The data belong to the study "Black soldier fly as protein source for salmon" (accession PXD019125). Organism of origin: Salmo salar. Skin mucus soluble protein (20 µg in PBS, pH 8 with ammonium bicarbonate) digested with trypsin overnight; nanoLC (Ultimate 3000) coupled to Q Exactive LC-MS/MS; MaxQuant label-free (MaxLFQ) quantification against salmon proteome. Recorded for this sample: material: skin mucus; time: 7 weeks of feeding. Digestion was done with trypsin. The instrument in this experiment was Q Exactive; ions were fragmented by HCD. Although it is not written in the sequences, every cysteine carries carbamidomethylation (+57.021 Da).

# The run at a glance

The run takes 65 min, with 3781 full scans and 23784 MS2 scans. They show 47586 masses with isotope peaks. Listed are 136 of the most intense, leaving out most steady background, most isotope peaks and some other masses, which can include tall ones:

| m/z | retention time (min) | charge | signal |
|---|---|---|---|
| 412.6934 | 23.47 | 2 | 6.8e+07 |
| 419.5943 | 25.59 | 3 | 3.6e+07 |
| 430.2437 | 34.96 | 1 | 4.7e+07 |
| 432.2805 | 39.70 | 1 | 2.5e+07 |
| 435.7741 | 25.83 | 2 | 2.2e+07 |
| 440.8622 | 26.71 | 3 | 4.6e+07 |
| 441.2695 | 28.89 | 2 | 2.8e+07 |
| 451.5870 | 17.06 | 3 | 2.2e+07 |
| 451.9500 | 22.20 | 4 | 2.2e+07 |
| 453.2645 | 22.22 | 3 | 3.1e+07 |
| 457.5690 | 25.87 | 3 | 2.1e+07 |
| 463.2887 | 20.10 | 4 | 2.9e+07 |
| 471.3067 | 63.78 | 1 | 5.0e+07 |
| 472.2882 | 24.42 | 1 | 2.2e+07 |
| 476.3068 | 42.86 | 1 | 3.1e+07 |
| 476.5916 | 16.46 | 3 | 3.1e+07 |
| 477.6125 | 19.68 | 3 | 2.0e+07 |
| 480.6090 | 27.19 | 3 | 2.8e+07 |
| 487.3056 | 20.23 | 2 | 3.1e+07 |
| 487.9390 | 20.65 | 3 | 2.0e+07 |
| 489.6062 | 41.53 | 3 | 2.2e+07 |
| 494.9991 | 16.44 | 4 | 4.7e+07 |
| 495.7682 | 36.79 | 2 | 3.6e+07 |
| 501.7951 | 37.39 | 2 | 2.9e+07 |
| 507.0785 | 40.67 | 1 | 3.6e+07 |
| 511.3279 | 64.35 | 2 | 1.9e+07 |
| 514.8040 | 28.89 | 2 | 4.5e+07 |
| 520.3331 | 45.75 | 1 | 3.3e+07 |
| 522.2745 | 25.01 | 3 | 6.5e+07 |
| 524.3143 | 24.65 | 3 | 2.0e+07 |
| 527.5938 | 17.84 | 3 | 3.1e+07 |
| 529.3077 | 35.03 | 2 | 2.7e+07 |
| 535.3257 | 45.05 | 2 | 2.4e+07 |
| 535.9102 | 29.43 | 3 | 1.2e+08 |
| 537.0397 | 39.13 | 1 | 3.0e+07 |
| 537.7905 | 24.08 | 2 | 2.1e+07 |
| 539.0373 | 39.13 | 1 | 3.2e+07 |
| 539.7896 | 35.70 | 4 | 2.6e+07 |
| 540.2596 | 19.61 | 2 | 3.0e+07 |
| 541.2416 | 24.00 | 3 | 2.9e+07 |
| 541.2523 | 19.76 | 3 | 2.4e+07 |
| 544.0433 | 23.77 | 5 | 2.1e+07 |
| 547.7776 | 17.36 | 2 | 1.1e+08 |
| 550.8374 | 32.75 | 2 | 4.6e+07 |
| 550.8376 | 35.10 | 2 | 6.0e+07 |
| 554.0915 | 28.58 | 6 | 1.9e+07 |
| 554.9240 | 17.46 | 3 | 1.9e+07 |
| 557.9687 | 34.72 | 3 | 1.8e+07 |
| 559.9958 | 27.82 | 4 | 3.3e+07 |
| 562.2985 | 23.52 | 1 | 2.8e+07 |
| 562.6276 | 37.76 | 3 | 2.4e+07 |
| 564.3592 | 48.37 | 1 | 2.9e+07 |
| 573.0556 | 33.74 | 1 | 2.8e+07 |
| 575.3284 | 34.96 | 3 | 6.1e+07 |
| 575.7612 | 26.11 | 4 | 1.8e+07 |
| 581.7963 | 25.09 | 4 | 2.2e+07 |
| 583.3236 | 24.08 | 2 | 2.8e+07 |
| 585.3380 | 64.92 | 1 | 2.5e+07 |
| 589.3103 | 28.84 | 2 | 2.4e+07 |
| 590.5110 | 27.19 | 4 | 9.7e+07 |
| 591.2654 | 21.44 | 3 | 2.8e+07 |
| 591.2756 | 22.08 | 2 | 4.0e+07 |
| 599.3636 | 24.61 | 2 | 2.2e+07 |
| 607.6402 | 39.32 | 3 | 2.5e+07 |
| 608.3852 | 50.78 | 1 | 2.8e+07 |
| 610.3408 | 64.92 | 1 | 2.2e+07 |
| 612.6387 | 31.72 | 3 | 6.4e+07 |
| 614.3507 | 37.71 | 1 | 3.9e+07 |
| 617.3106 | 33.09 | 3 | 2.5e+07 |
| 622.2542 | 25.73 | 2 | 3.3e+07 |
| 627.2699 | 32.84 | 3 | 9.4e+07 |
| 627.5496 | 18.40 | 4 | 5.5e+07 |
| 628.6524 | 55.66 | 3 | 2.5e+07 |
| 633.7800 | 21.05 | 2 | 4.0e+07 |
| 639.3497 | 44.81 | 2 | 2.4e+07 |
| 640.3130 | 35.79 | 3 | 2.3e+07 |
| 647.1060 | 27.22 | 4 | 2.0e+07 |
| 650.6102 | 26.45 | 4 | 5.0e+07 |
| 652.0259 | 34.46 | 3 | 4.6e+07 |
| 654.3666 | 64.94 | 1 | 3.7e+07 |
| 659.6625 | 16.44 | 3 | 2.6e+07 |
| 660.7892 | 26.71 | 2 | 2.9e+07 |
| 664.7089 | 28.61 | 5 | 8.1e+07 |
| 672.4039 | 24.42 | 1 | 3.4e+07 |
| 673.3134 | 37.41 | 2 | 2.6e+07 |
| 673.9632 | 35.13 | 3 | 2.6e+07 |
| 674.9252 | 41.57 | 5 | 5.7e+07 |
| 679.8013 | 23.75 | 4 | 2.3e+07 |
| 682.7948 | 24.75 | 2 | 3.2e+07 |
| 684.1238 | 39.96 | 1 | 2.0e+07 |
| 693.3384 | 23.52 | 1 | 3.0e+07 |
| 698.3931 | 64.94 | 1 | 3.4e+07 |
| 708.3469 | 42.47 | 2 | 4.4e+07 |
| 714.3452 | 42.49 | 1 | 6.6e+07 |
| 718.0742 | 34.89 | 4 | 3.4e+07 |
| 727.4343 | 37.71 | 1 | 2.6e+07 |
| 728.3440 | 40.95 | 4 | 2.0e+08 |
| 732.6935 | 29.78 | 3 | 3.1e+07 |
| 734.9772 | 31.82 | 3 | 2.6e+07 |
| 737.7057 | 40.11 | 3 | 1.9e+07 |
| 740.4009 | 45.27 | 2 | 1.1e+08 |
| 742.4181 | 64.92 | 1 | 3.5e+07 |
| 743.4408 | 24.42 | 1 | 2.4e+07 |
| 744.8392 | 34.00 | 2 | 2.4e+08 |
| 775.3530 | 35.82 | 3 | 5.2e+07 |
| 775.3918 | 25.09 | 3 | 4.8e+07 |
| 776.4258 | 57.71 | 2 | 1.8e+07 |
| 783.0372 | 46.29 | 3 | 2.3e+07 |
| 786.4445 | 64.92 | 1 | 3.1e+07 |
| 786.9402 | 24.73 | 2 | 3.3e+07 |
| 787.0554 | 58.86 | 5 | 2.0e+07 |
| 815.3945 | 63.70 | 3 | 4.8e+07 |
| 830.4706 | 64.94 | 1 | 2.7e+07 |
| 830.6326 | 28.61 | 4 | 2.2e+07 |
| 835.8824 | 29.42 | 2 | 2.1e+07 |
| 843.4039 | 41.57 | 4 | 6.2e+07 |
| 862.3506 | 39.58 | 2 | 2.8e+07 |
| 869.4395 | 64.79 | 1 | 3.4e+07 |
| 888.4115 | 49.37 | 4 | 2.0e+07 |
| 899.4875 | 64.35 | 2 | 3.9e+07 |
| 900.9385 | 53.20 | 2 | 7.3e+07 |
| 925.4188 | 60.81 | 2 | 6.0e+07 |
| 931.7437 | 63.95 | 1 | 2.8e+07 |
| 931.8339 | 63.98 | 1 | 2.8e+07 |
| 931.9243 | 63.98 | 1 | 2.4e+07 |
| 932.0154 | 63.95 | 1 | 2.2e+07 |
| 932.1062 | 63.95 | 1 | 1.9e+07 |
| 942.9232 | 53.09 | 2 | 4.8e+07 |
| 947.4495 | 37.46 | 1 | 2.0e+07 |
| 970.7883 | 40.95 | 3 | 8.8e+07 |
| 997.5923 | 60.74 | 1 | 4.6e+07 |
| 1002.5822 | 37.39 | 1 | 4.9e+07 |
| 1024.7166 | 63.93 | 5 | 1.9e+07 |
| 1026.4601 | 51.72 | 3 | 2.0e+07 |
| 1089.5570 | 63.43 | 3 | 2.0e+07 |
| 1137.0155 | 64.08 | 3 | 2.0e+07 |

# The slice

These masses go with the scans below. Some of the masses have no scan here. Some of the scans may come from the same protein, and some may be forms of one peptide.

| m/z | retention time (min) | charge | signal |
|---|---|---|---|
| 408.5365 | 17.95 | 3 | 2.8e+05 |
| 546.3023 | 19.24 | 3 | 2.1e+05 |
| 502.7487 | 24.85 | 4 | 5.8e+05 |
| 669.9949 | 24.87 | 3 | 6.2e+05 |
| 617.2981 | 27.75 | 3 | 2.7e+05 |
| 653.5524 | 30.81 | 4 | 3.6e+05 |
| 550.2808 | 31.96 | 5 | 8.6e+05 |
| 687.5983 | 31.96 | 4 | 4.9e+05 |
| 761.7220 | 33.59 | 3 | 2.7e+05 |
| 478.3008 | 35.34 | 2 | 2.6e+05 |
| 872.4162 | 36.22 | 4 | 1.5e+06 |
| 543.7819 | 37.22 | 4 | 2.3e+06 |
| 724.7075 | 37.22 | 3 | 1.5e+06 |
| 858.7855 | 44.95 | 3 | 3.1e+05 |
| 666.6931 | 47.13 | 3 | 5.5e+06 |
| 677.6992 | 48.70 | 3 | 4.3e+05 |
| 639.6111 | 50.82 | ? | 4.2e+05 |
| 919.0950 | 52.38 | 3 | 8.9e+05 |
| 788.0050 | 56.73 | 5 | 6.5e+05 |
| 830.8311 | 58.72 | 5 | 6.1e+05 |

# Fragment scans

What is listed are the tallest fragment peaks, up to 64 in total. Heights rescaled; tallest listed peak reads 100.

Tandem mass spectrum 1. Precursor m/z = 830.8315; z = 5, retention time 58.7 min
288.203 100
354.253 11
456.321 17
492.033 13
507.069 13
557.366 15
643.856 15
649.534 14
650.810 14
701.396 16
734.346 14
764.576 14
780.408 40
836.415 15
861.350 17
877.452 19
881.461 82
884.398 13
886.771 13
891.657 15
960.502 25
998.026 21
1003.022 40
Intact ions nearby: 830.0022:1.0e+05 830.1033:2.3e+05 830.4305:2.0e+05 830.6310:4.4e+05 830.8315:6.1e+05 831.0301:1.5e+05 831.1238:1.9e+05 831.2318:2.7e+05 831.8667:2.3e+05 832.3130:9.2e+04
Sequence: TLKLTTPSYGDLNHLVSATMSGVTTCLRFPGQLNADLR as its M+2 isotope, probability 55%; alternatively none of these, probability 45%
Source protein: Tubulin beta chain (TBB1, C0H808), if the peptide is right
Fragment matches:
ion	m/z
y2	288.20
b4	456.32
b5	557.37
y11++	643.86
y6	701.40
y13++	780.41
y15++	881.46
b19-H2O++	998.03
y18++	1003.02

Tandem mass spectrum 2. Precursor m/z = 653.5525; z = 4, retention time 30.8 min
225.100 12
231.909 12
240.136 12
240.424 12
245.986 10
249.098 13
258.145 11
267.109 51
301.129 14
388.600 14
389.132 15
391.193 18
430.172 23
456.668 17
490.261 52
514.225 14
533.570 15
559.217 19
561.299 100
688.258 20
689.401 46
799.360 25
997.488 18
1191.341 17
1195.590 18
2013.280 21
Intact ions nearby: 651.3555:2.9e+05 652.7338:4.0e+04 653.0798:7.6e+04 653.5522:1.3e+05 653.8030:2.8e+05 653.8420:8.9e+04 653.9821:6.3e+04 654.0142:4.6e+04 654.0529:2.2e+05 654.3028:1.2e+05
Sequence: [Acetyl]-SHYEEVKVHGYDEFCKAVSER, probability 90%
Source protein: Thioredoxin domain-containing protein 17 (TXD17, B5XA92)
Fragment matches:
ion	m/z
internal AVS-H2O	240.14
b2-H2O	249.10
internal AVS	258.15
b2	267.11
internal HY	301.13
y3	391.19
b3	430.17
y4	490.26
b4	559.22
y5	561.30
b5	688.26
y6	689.40
y13++	799.36

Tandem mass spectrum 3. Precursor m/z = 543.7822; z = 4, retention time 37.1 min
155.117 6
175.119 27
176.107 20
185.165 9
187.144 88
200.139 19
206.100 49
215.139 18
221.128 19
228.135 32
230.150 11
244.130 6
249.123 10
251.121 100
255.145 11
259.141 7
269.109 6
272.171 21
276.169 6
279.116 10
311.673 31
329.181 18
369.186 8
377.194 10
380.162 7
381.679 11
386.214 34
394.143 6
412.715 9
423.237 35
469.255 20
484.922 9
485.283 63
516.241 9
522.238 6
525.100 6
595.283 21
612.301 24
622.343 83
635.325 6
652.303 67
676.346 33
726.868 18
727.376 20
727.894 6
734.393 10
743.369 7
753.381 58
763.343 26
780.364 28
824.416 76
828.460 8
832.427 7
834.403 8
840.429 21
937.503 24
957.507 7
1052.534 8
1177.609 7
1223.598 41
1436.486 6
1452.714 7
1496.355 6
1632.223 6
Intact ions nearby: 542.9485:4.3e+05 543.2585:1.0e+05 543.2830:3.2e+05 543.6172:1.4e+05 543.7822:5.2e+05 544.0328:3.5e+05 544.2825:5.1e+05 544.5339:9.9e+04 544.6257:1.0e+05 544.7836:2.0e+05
Sequence: MFTINLTKGNDIAMHVNPR, probability 99%
Source protein: Galectin (LEG3, B5X815)
Fragment matches:
ion	m/z
y1	175.12
internal TI-CO	187.14
internal IN-CO	200.14
internal TI	215.14
internal FT-CO	221.13
internal IN	228.14
internal TK	230.15
internal FT	249.12
a2	251.12
y2-NH3	255.15
y2	272.17
b2	279.12
y5++	311.67
internal TIN	329.18
y3-NH3	369.19
y6++	377.19
b3	380.16
y3	386.21
y7++	412.72
y8++	469.26
y13+++	484.92
y4	485.28
y11++	612.30
y5	622.34
y12++	676.35
y13++	726.87
y13++ M+1	727.38
y6	753.38
y7	824.42
y15++	840.43
y8	937.50
y9	1052.53
y11	1223.60
y13	1452.71

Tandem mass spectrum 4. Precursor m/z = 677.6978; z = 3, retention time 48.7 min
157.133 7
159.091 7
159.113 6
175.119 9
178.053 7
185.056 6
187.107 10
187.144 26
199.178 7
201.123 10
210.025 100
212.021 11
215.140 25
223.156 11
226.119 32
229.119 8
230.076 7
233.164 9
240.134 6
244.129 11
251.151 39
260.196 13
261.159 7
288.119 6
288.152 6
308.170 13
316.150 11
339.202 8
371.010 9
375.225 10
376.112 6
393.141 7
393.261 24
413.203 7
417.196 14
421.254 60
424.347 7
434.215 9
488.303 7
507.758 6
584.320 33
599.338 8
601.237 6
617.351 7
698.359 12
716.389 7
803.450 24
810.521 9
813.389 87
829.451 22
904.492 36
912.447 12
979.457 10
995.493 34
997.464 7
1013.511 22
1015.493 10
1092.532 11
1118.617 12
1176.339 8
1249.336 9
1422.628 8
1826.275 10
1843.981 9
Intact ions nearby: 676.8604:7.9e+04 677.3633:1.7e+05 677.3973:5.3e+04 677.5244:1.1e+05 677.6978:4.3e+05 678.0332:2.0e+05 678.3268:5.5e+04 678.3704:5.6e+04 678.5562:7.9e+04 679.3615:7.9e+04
Sequence: HLGIYNDVTLTSVEIDKL as its M+1 isotope, probability 99%
Source protein: Galectin (LEG3, B5X815)
Fragment matches:
ion	m/z
internal SV-CO	159.11
internal SV	187.11
internal TL-CO	187.14
internal VT	201.12
internal TL	215.14
a2	223.16
internal VE	229.12
internal ND	230.08
internal DK	244.13
b2	251.15
y2	260.20
internal TSV	288.15
b3	308.17
internal DVT	316.15
y3	375.23
internal YND	393.14
a4	393.26
internal TSVE	417.20
b4	421.25
y4	488.30
b5	584.32
y5-H2O	599.34
y5	617.35
b6	698.36
y7	803.45
b7	813.39
y8	904.49
b8	912.45
b9-H2O	995.49
b9	1013.51
y10	1118.62

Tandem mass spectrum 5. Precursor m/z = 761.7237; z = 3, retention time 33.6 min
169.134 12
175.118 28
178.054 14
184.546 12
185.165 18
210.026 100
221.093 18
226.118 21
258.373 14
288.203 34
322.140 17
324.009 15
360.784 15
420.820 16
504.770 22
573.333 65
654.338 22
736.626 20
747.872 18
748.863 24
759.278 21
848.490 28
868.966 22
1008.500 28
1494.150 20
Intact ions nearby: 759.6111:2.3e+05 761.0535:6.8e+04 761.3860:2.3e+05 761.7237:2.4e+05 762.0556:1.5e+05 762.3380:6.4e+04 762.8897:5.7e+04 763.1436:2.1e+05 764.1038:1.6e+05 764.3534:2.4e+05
Sequence: YGTPQKLVEEECFKADLVR as its M+1 isotope, probability 90%
Source protein: Thioredoxin domain-containing protein 17 (TXD17, B5XA92)
Fragment matches:
ion	m/z
y1	175.12
b2	221.09
b3	322.14
y8++	504.77
y5	573.33
y12++	747.87
y7	848.49

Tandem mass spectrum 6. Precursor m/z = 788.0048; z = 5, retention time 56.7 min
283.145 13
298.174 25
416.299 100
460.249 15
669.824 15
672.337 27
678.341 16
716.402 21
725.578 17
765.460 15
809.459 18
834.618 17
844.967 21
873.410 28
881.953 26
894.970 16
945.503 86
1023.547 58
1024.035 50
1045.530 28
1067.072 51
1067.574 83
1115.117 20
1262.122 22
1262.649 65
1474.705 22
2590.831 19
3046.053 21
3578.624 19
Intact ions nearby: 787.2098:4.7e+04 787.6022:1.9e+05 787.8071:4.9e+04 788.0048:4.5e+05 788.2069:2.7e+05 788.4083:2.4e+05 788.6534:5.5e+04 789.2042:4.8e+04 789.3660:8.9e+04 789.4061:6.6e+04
Sequence: LTTPSYGDLNHLVSATMSGVTTCLRFPGQLNADLRK as its M+2 isotope, probability 55%; alternatively none of these, probability 45%
Source protein: Tubulin beta chain (TBB1, C0H808), if the peptide is right
Fragment matches:
ion	m/z
b3-H2O	298.17
y3	416.30
y6	716.40
y15++	894.97
y16++	945.50
y18++	1023.55
y19++	1067.07
y19++ M+1	1067.57
y23++	1262.12

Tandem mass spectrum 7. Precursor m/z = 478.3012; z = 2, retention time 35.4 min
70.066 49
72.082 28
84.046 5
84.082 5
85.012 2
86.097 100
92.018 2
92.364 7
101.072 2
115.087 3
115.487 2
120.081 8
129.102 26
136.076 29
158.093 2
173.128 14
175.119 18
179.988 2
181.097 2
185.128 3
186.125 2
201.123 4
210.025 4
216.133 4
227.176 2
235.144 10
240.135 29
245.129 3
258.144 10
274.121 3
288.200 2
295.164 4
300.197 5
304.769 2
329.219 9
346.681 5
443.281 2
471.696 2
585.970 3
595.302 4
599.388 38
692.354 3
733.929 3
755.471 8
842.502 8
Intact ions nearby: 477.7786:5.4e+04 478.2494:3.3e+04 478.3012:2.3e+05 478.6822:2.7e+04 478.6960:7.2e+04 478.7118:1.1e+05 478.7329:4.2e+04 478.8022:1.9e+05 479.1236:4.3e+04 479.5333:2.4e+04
Sequence: LSGVPTLIR, probability 99%
Source protein: Thioredoxin domain-containing protein 17 (TXD17, B5XA92)
Fragment matches:
ion	m/z
imm(P)	70.07
imm(V)	72.08
imm(L/I)	86.10
y1-NH3	158.09
a2	173.13
y1	175.12
b2	201.12
internal LI	227.18
b3-H2O	240.14
b3	258.14
y2	288.20
y5++	300.20
y5	599.39
y7	755.47
y8	842.50

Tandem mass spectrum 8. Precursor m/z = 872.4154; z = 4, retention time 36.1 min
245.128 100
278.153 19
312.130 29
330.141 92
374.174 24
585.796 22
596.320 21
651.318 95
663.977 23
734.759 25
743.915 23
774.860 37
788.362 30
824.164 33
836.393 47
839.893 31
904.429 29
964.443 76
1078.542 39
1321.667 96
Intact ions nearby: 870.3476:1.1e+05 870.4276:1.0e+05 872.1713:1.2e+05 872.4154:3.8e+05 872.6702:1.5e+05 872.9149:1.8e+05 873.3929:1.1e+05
Sequence: NSQIGNTWGKEEREHNHFPFIQGQPFEMK as its M+1 isotope, probability 50%; alternatively none of these, probability 50%
Source protein: Galectin (LEG3, B5X815), if the peptide is right
Fragment matches:
ion	m/z
internal FP	245.13
y2	278.15
b3-H2O	312.13
b3	330.14
internal PFE	374.17
y5	651.32
y7	836.39
y8	964.44
y11	1321.67

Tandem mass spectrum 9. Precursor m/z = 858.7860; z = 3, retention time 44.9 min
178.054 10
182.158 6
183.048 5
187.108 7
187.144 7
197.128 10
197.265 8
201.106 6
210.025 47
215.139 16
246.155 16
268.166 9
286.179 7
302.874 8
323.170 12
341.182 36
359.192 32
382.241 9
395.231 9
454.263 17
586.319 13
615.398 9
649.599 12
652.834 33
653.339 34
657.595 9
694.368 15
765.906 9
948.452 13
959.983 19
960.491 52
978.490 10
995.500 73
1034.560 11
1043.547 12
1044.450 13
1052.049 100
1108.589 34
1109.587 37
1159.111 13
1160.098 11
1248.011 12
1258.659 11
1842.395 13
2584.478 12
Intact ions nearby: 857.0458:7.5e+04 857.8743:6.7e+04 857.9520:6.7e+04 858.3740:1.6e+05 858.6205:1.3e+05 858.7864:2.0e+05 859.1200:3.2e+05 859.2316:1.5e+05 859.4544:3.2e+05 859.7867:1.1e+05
Sequence: GSITIIAEEIKDNRVVNFEAEAR, probability 90%
Source protein: Copine-3 (cpne3, A0A1S3NBR9)
Fragment matches:
ion	m/z
internal IT-CO	187.14
internal IT-H2O	197.13
internal IT	215.14
y2	246.16
b4-H2O	341.18
b4	359.19
b5-H2O	454.26
y11++	652.83
y11++ M+1	653.34
y16++	959.98
y17++	995.50
y18++	1052.05
y19++	1108.59
y20++	1159.11

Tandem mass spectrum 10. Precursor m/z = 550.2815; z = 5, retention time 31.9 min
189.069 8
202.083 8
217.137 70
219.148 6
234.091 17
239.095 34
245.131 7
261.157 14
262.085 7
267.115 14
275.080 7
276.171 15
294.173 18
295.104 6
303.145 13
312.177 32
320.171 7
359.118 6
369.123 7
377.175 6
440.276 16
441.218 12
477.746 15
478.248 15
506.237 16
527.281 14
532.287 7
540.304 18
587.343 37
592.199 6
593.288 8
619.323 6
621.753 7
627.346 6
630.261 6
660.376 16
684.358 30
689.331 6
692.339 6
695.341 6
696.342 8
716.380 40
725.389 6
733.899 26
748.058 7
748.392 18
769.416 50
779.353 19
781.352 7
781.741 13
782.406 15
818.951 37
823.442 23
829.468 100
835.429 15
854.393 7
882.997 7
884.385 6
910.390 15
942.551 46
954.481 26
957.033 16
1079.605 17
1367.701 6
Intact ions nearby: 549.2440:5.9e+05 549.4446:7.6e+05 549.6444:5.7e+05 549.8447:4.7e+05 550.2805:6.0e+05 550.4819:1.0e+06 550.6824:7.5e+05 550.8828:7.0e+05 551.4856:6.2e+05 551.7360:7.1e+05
Sequence: IMCTNSEFKVAVNSSHILEFKHR, probability 99%
Source protein: Galectin (LEG3, B5X815)
Fragment matches:
ion	m/z
internal NS	202.08
a2	217.14
internal CT-CO	234.09
b2	245.13
internal CT	262.09
internal FK	276.17
y4++	294.17
y2	312.18
y3	440.28
y8++	540.30
y4	587.34
y10++	627.35
y11++	684.36
y5	716.38
y12-NH3++	725.39
y12++	733.90
y19+++	748.06
y19+++ M+1	748.39
y13++	769.42
y20+++	781.74
y14++	818.95
y6	829.47
y15++	883.00
y7	942.55
y8	1079.61
y11	1367.70

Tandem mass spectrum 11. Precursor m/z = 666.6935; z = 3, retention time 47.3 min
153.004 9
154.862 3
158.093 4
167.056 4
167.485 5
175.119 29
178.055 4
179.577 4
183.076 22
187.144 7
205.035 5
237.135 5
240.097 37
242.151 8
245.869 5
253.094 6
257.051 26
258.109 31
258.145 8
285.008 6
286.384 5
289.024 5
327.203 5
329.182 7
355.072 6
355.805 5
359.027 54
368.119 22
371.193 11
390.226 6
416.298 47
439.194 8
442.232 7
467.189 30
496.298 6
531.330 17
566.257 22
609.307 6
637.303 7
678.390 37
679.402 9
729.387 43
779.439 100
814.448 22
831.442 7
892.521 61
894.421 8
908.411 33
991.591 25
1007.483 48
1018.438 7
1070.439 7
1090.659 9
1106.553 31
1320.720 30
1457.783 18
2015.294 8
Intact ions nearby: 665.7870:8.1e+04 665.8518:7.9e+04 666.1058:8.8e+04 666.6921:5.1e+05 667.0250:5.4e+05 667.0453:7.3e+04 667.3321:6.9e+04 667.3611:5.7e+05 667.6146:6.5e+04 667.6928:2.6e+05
Sequence: [Acetyl]-ASGIAVHDDVVLTFDKIR, probability 99%
Source protein: a variant or close relative of Cofilin-2 (COF2, B9ELX6)
Fragment matches:
ion	m/z
y1-NH3	158.09
y1	175.12
b2-H2O	183.08
internal VH	237.14
b3-H2O	240.10
internal GIA	242.15
internal HD	253.09
b3	258.11
internal SGI	258.15
internal SGIA	329.18
internal HDD	368.12
b4	371.19
y6++	390.23
y3	416.30
b5	442.23
internal VHDD	467.19
y8++	496.30
y4	531.33
y5	678.39
y12++	729.39
y6	779.44
y14++	814.45
y7	892.52
b9	908.41
y8	991.59
b10	1007.48
y9	1090.66
b11	1106.55
y11	1320.72
y12	1457.78

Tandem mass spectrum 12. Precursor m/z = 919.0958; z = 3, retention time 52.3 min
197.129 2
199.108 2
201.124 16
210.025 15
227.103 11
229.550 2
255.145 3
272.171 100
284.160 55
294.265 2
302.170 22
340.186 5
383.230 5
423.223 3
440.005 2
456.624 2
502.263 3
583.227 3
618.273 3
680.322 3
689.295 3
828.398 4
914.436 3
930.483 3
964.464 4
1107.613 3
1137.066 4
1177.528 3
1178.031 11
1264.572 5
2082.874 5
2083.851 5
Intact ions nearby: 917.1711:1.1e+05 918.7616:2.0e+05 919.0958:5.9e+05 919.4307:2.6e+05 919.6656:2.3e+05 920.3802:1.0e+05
Sequence: SLTVPELTQQMFDAKNMMAACDPR as its M+1 isotope, probability 90%
Source protein: Tubulin beta chain (TBB1, C0H808)
Fragment matches:
ion	m/z
internal VP	197.13
internal PE-CO	199.11
b2	201.12
internal PE	227.10
y2-NH3	255.15
y2	272.17
b3-H2O	284.16
b3	302.17
internal PEL	340.19
b4-H2O	383.23
y5	618.27
y6	689.30
y20++	1177.53
y20++ M+1	1178.03
y11	1264.57

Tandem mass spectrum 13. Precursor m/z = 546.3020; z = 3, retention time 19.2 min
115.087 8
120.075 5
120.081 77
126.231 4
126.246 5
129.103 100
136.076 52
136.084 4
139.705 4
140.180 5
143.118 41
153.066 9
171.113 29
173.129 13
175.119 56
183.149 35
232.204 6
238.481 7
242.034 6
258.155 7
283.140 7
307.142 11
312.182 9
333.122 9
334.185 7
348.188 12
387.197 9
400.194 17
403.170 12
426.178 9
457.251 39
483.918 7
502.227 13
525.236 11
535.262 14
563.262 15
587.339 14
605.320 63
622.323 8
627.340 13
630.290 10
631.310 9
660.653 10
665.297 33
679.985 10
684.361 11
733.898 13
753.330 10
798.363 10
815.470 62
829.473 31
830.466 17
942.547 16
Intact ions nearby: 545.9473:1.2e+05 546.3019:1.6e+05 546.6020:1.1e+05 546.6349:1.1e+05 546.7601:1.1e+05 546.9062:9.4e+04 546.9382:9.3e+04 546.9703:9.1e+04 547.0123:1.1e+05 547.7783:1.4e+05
Against scan 10, the neutral mass is about 1110.49 Da lighter. The peaks in common include that scan's y2, y4, y6, y7, y10++, y11++ and y12++.
Sequence: VAVNSSHILEFKHR, probability 99%
Source protein: Galectin (LEG3, B5X815)
Fragment matches:
ion	m/z
imm(F)	120.08
a2	143.12
b2	171.11
y1	175.12
y2	312.18
y4	587.34
y10++	627.34
y11++	684.36
y12++	733.90
y6	829.47
y7	942.55

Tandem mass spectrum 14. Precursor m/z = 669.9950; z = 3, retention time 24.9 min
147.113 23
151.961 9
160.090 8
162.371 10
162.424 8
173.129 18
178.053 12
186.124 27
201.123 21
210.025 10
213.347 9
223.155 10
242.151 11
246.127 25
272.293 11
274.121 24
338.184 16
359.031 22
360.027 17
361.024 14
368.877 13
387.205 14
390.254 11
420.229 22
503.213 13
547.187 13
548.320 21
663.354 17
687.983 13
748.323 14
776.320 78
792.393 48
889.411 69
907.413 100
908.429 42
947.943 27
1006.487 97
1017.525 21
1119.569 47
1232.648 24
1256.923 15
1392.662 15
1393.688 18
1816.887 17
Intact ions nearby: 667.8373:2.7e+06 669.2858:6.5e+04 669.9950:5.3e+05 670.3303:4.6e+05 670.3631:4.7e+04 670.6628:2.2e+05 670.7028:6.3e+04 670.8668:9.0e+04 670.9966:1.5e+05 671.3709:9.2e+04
Sequence: ISDDGKCIIVDEDKCLK, probability 99%
Source protein: a variant or close relative of Cofilin-2 (COF2, B9ELX6)
Fragment matches:
ion	m/z
y1	147.11
a2	173.13
internal GK	186.12
b2	201.12
internal CI-CO	246.13
internal CI	274.12
internal CII	387.21
y3	420.23
y4	548.32
y5	663.35
a7	748.32
b7	776.32
y6	792.39
b8	889.41
y7	907.41
y16++	947.94
y8	1006.49
y9	1119.57
y10	1232.65
y11	1392.66

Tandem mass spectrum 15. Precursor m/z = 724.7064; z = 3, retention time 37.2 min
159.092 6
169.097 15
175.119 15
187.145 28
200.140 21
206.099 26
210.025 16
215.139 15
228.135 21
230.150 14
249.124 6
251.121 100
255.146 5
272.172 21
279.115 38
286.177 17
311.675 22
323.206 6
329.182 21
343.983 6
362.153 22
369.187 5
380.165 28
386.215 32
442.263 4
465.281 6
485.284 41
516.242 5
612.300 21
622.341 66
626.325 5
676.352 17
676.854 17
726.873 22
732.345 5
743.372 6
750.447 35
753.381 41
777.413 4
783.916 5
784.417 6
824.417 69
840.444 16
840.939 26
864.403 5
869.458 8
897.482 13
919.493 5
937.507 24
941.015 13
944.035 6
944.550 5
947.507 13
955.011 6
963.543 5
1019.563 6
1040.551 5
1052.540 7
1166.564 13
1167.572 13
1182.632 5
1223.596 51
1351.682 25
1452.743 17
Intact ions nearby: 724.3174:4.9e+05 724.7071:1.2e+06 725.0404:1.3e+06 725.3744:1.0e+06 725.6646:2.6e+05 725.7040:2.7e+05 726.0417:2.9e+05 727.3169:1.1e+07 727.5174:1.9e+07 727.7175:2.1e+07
The same neutral mass as scan 3, at another charge and at about the same time. Shared peaks include scan 3's y8, y9, y11, y11++, y12++, y13, y13++ and y15++.
Sequence: MFTINLTKGNDIAMHVNPR, probability 99%
Source protein: Galectin (LEG3, B5X815)
Fragment matches:
ion	m/z
y1	175.12
internal TI-CO	187.15
internal IN-CO	200.14
internal TI	215.14
internal IN	228.14
internal TK	230.15
internal FT	249.12
a2	251.12
y2-NH3	255.15
y2	272.17
b2	279.12
y5++	311.68
internal TIN	329.18
b3-H2O	362.15
y3-NH3	369.19
b3	380.17
y3	386.22
internal TINL	442.26
y4	485.28
y11++	612.30
y5	622.34
y12++	676.35
y12++ M+1	676.85
y13++	726.87
y6	753.38
y7	824.42
y15++	840.44
y15++ M+1	840.94
y8	937.51
y17++	947.51
y9	1052.54
y10	1166.56
y10 M+1	1167.57
y11	1223.60
y12	1351.68
y13	1452.74

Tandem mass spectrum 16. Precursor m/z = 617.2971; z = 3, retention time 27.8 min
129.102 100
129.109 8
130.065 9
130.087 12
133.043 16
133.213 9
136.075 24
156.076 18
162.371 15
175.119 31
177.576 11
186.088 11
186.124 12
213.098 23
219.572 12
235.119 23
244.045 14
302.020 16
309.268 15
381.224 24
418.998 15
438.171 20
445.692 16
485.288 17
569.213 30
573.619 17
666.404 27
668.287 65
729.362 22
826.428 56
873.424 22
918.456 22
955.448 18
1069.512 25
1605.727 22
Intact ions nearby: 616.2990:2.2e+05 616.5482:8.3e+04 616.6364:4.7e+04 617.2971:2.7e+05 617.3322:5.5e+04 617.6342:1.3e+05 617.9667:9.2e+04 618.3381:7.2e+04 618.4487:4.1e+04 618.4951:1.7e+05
Sequence: HGQDMVLNECAGHLLR, probability 90%
Source protein: Glutathione synthetase (gss, A0A1S3MEJ0)
Fragment matches:
ion	m/z
imm(C(cam))	133.04
y1	175.12
b4	438.17
b5	569.21
y6	666.40
b6	668.29
y7	826.43
y9	1069.51

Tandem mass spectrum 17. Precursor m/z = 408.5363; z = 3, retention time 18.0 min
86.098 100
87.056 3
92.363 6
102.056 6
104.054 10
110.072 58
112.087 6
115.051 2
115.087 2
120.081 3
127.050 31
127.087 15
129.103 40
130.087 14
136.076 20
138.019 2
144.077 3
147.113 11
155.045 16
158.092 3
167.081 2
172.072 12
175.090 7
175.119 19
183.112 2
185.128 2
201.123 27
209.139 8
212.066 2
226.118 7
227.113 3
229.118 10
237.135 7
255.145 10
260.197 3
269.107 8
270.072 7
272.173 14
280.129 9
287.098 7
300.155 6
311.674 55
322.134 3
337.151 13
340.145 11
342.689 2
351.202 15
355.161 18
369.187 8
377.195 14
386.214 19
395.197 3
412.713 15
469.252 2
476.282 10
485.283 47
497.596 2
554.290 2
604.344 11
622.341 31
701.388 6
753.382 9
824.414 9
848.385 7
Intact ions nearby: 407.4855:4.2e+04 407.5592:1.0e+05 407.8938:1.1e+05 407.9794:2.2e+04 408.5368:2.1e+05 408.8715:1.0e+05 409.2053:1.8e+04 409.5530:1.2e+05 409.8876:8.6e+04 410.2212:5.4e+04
Relative to scan 15, this peptide measures about 948.51 Da lighter. Recurring here: that scan's y1, y2, y3, y4, y5, y5++, y6 and y7.
Sequence: GNDIAMHVNPR, probability 99%
Source protein: Galectin (LEG3, B5X815)
Fragment matches:
ion	m/z
imm(L/I)	86.10
imm(N)	87.06
imm(M)	104.05
imm(H)	110.07
imm(R-NH3)	112.09
a2	144.08
b2-NH3	155.05
y1-NH3	158.09
b2	172.07
y1	175.12
internal IA	185.13
internal DI-CO	201.12
internal HV-CO	209.14
internal DI	229.12
internal HV	237.14
y2-NH3	255.15
internal MH	269.11
b3-NH3	270.07
y2	272.17
b3	287.10
internal DIA	300.16
y5++	311.67
internal AMH	340.15
y3-NH3	369.19
y6++	377.20
y3	386.21
y7++	412.71
y8++	469.25
y4	485.28
y5	622.34
y6	753.38
y7	824.41

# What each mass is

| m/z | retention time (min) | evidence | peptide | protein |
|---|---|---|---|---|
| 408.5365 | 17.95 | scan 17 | GNDIAMHVNPR | LEG3 |
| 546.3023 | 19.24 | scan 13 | VAVNSSHILEFKHR | LEG3 |
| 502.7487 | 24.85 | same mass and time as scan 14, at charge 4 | ISDDGKCIIVDEDKCLK | a variant or close relative of COF2 |
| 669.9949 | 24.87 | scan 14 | ISDDGKCIIVDEDKCLK | a variant or close relative of COF2 |
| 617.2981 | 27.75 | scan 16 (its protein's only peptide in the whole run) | HGQDMVLNECAGHLLR | gss (rests on one peptide) |
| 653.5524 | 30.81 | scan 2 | [Acetyl]-SHYEEVKVHGYDEFCKAVSER | TXD17 |
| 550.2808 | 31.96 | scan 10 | IMCTNSEFKVAVNSSHILEFKHR | LEG3 |
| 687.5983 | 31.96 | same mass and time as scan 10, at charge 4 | IMCTNSEFKVAVNSSHILEFKHR | LEG3 |
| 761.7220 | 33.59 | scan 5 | YGTPQKLVEEECFKADLVR as its M+1 isotope | TXD17 |
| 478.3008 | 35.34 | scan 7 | LSGVPTLIR | TXD17 |
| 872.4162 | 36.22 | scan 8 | NSQIGNTWGKEEREHNHFPFIQGQPFEMK as its M+1 isotope (uncertain) | LEG3, if the peptide is right |
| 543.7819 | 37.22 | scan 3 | MFTINLTKGNDIAMHVNPR | LEG3 |
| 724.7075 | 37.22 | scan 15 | MFTINLTKGNDIAMHVNPR | LEG3 |
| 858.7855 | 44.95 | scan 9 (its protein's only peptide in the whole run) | GSITIIAEEIKDNRVVNFEAEAR | cpne3 (rests on one peptide) |
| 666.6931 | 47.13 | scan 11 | [Acetyl]-ASGIAVHDDVVLTFDKIR | a variant or close relative of COF2 |
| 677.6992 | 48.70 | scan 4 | HLGIYNDVTLTSVEIDKL as its M+1 isotope | LEG3 |
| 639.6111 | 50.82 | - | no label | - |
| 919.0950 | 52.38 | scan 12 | SLTVPELTQQMFDAKNMMAACDPR as its M+1 isotope | TBB1 |
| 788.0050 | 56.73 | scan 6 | LTTPSYGDLNHLVSATMSGVTTCLRFPGQLNADLRK as its M+2 isotope (uncertain) | TBB1, if the peptide is right |
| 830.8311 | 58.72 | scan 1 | TLKLTTPSYGDLNHLVSATMSGVTTCLRFPGQLNADLR as its M+2 isotope (uncertain) | TBB1, if the peptide is right |

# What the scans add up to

- Scans 2, 5 and 7: 3 peptides of Thioredoxin domain-containing protein 17 (TXD17, B5XA92). These scans cover residues 2-22 and 90-117 of its 123 residues.
- Scans 3, 4, 10, 13, 15 and 17: 5 peptides of Galectin (LEG3, B5X815). These scans cover residues 164-182, 223-245 and 254-271 of its 271 residues. Scan 8 may belong here too.
- Scans 11 and 14: 2 peptides of Cofilin-2 (COF2, B9ELX6) or of its close relatives.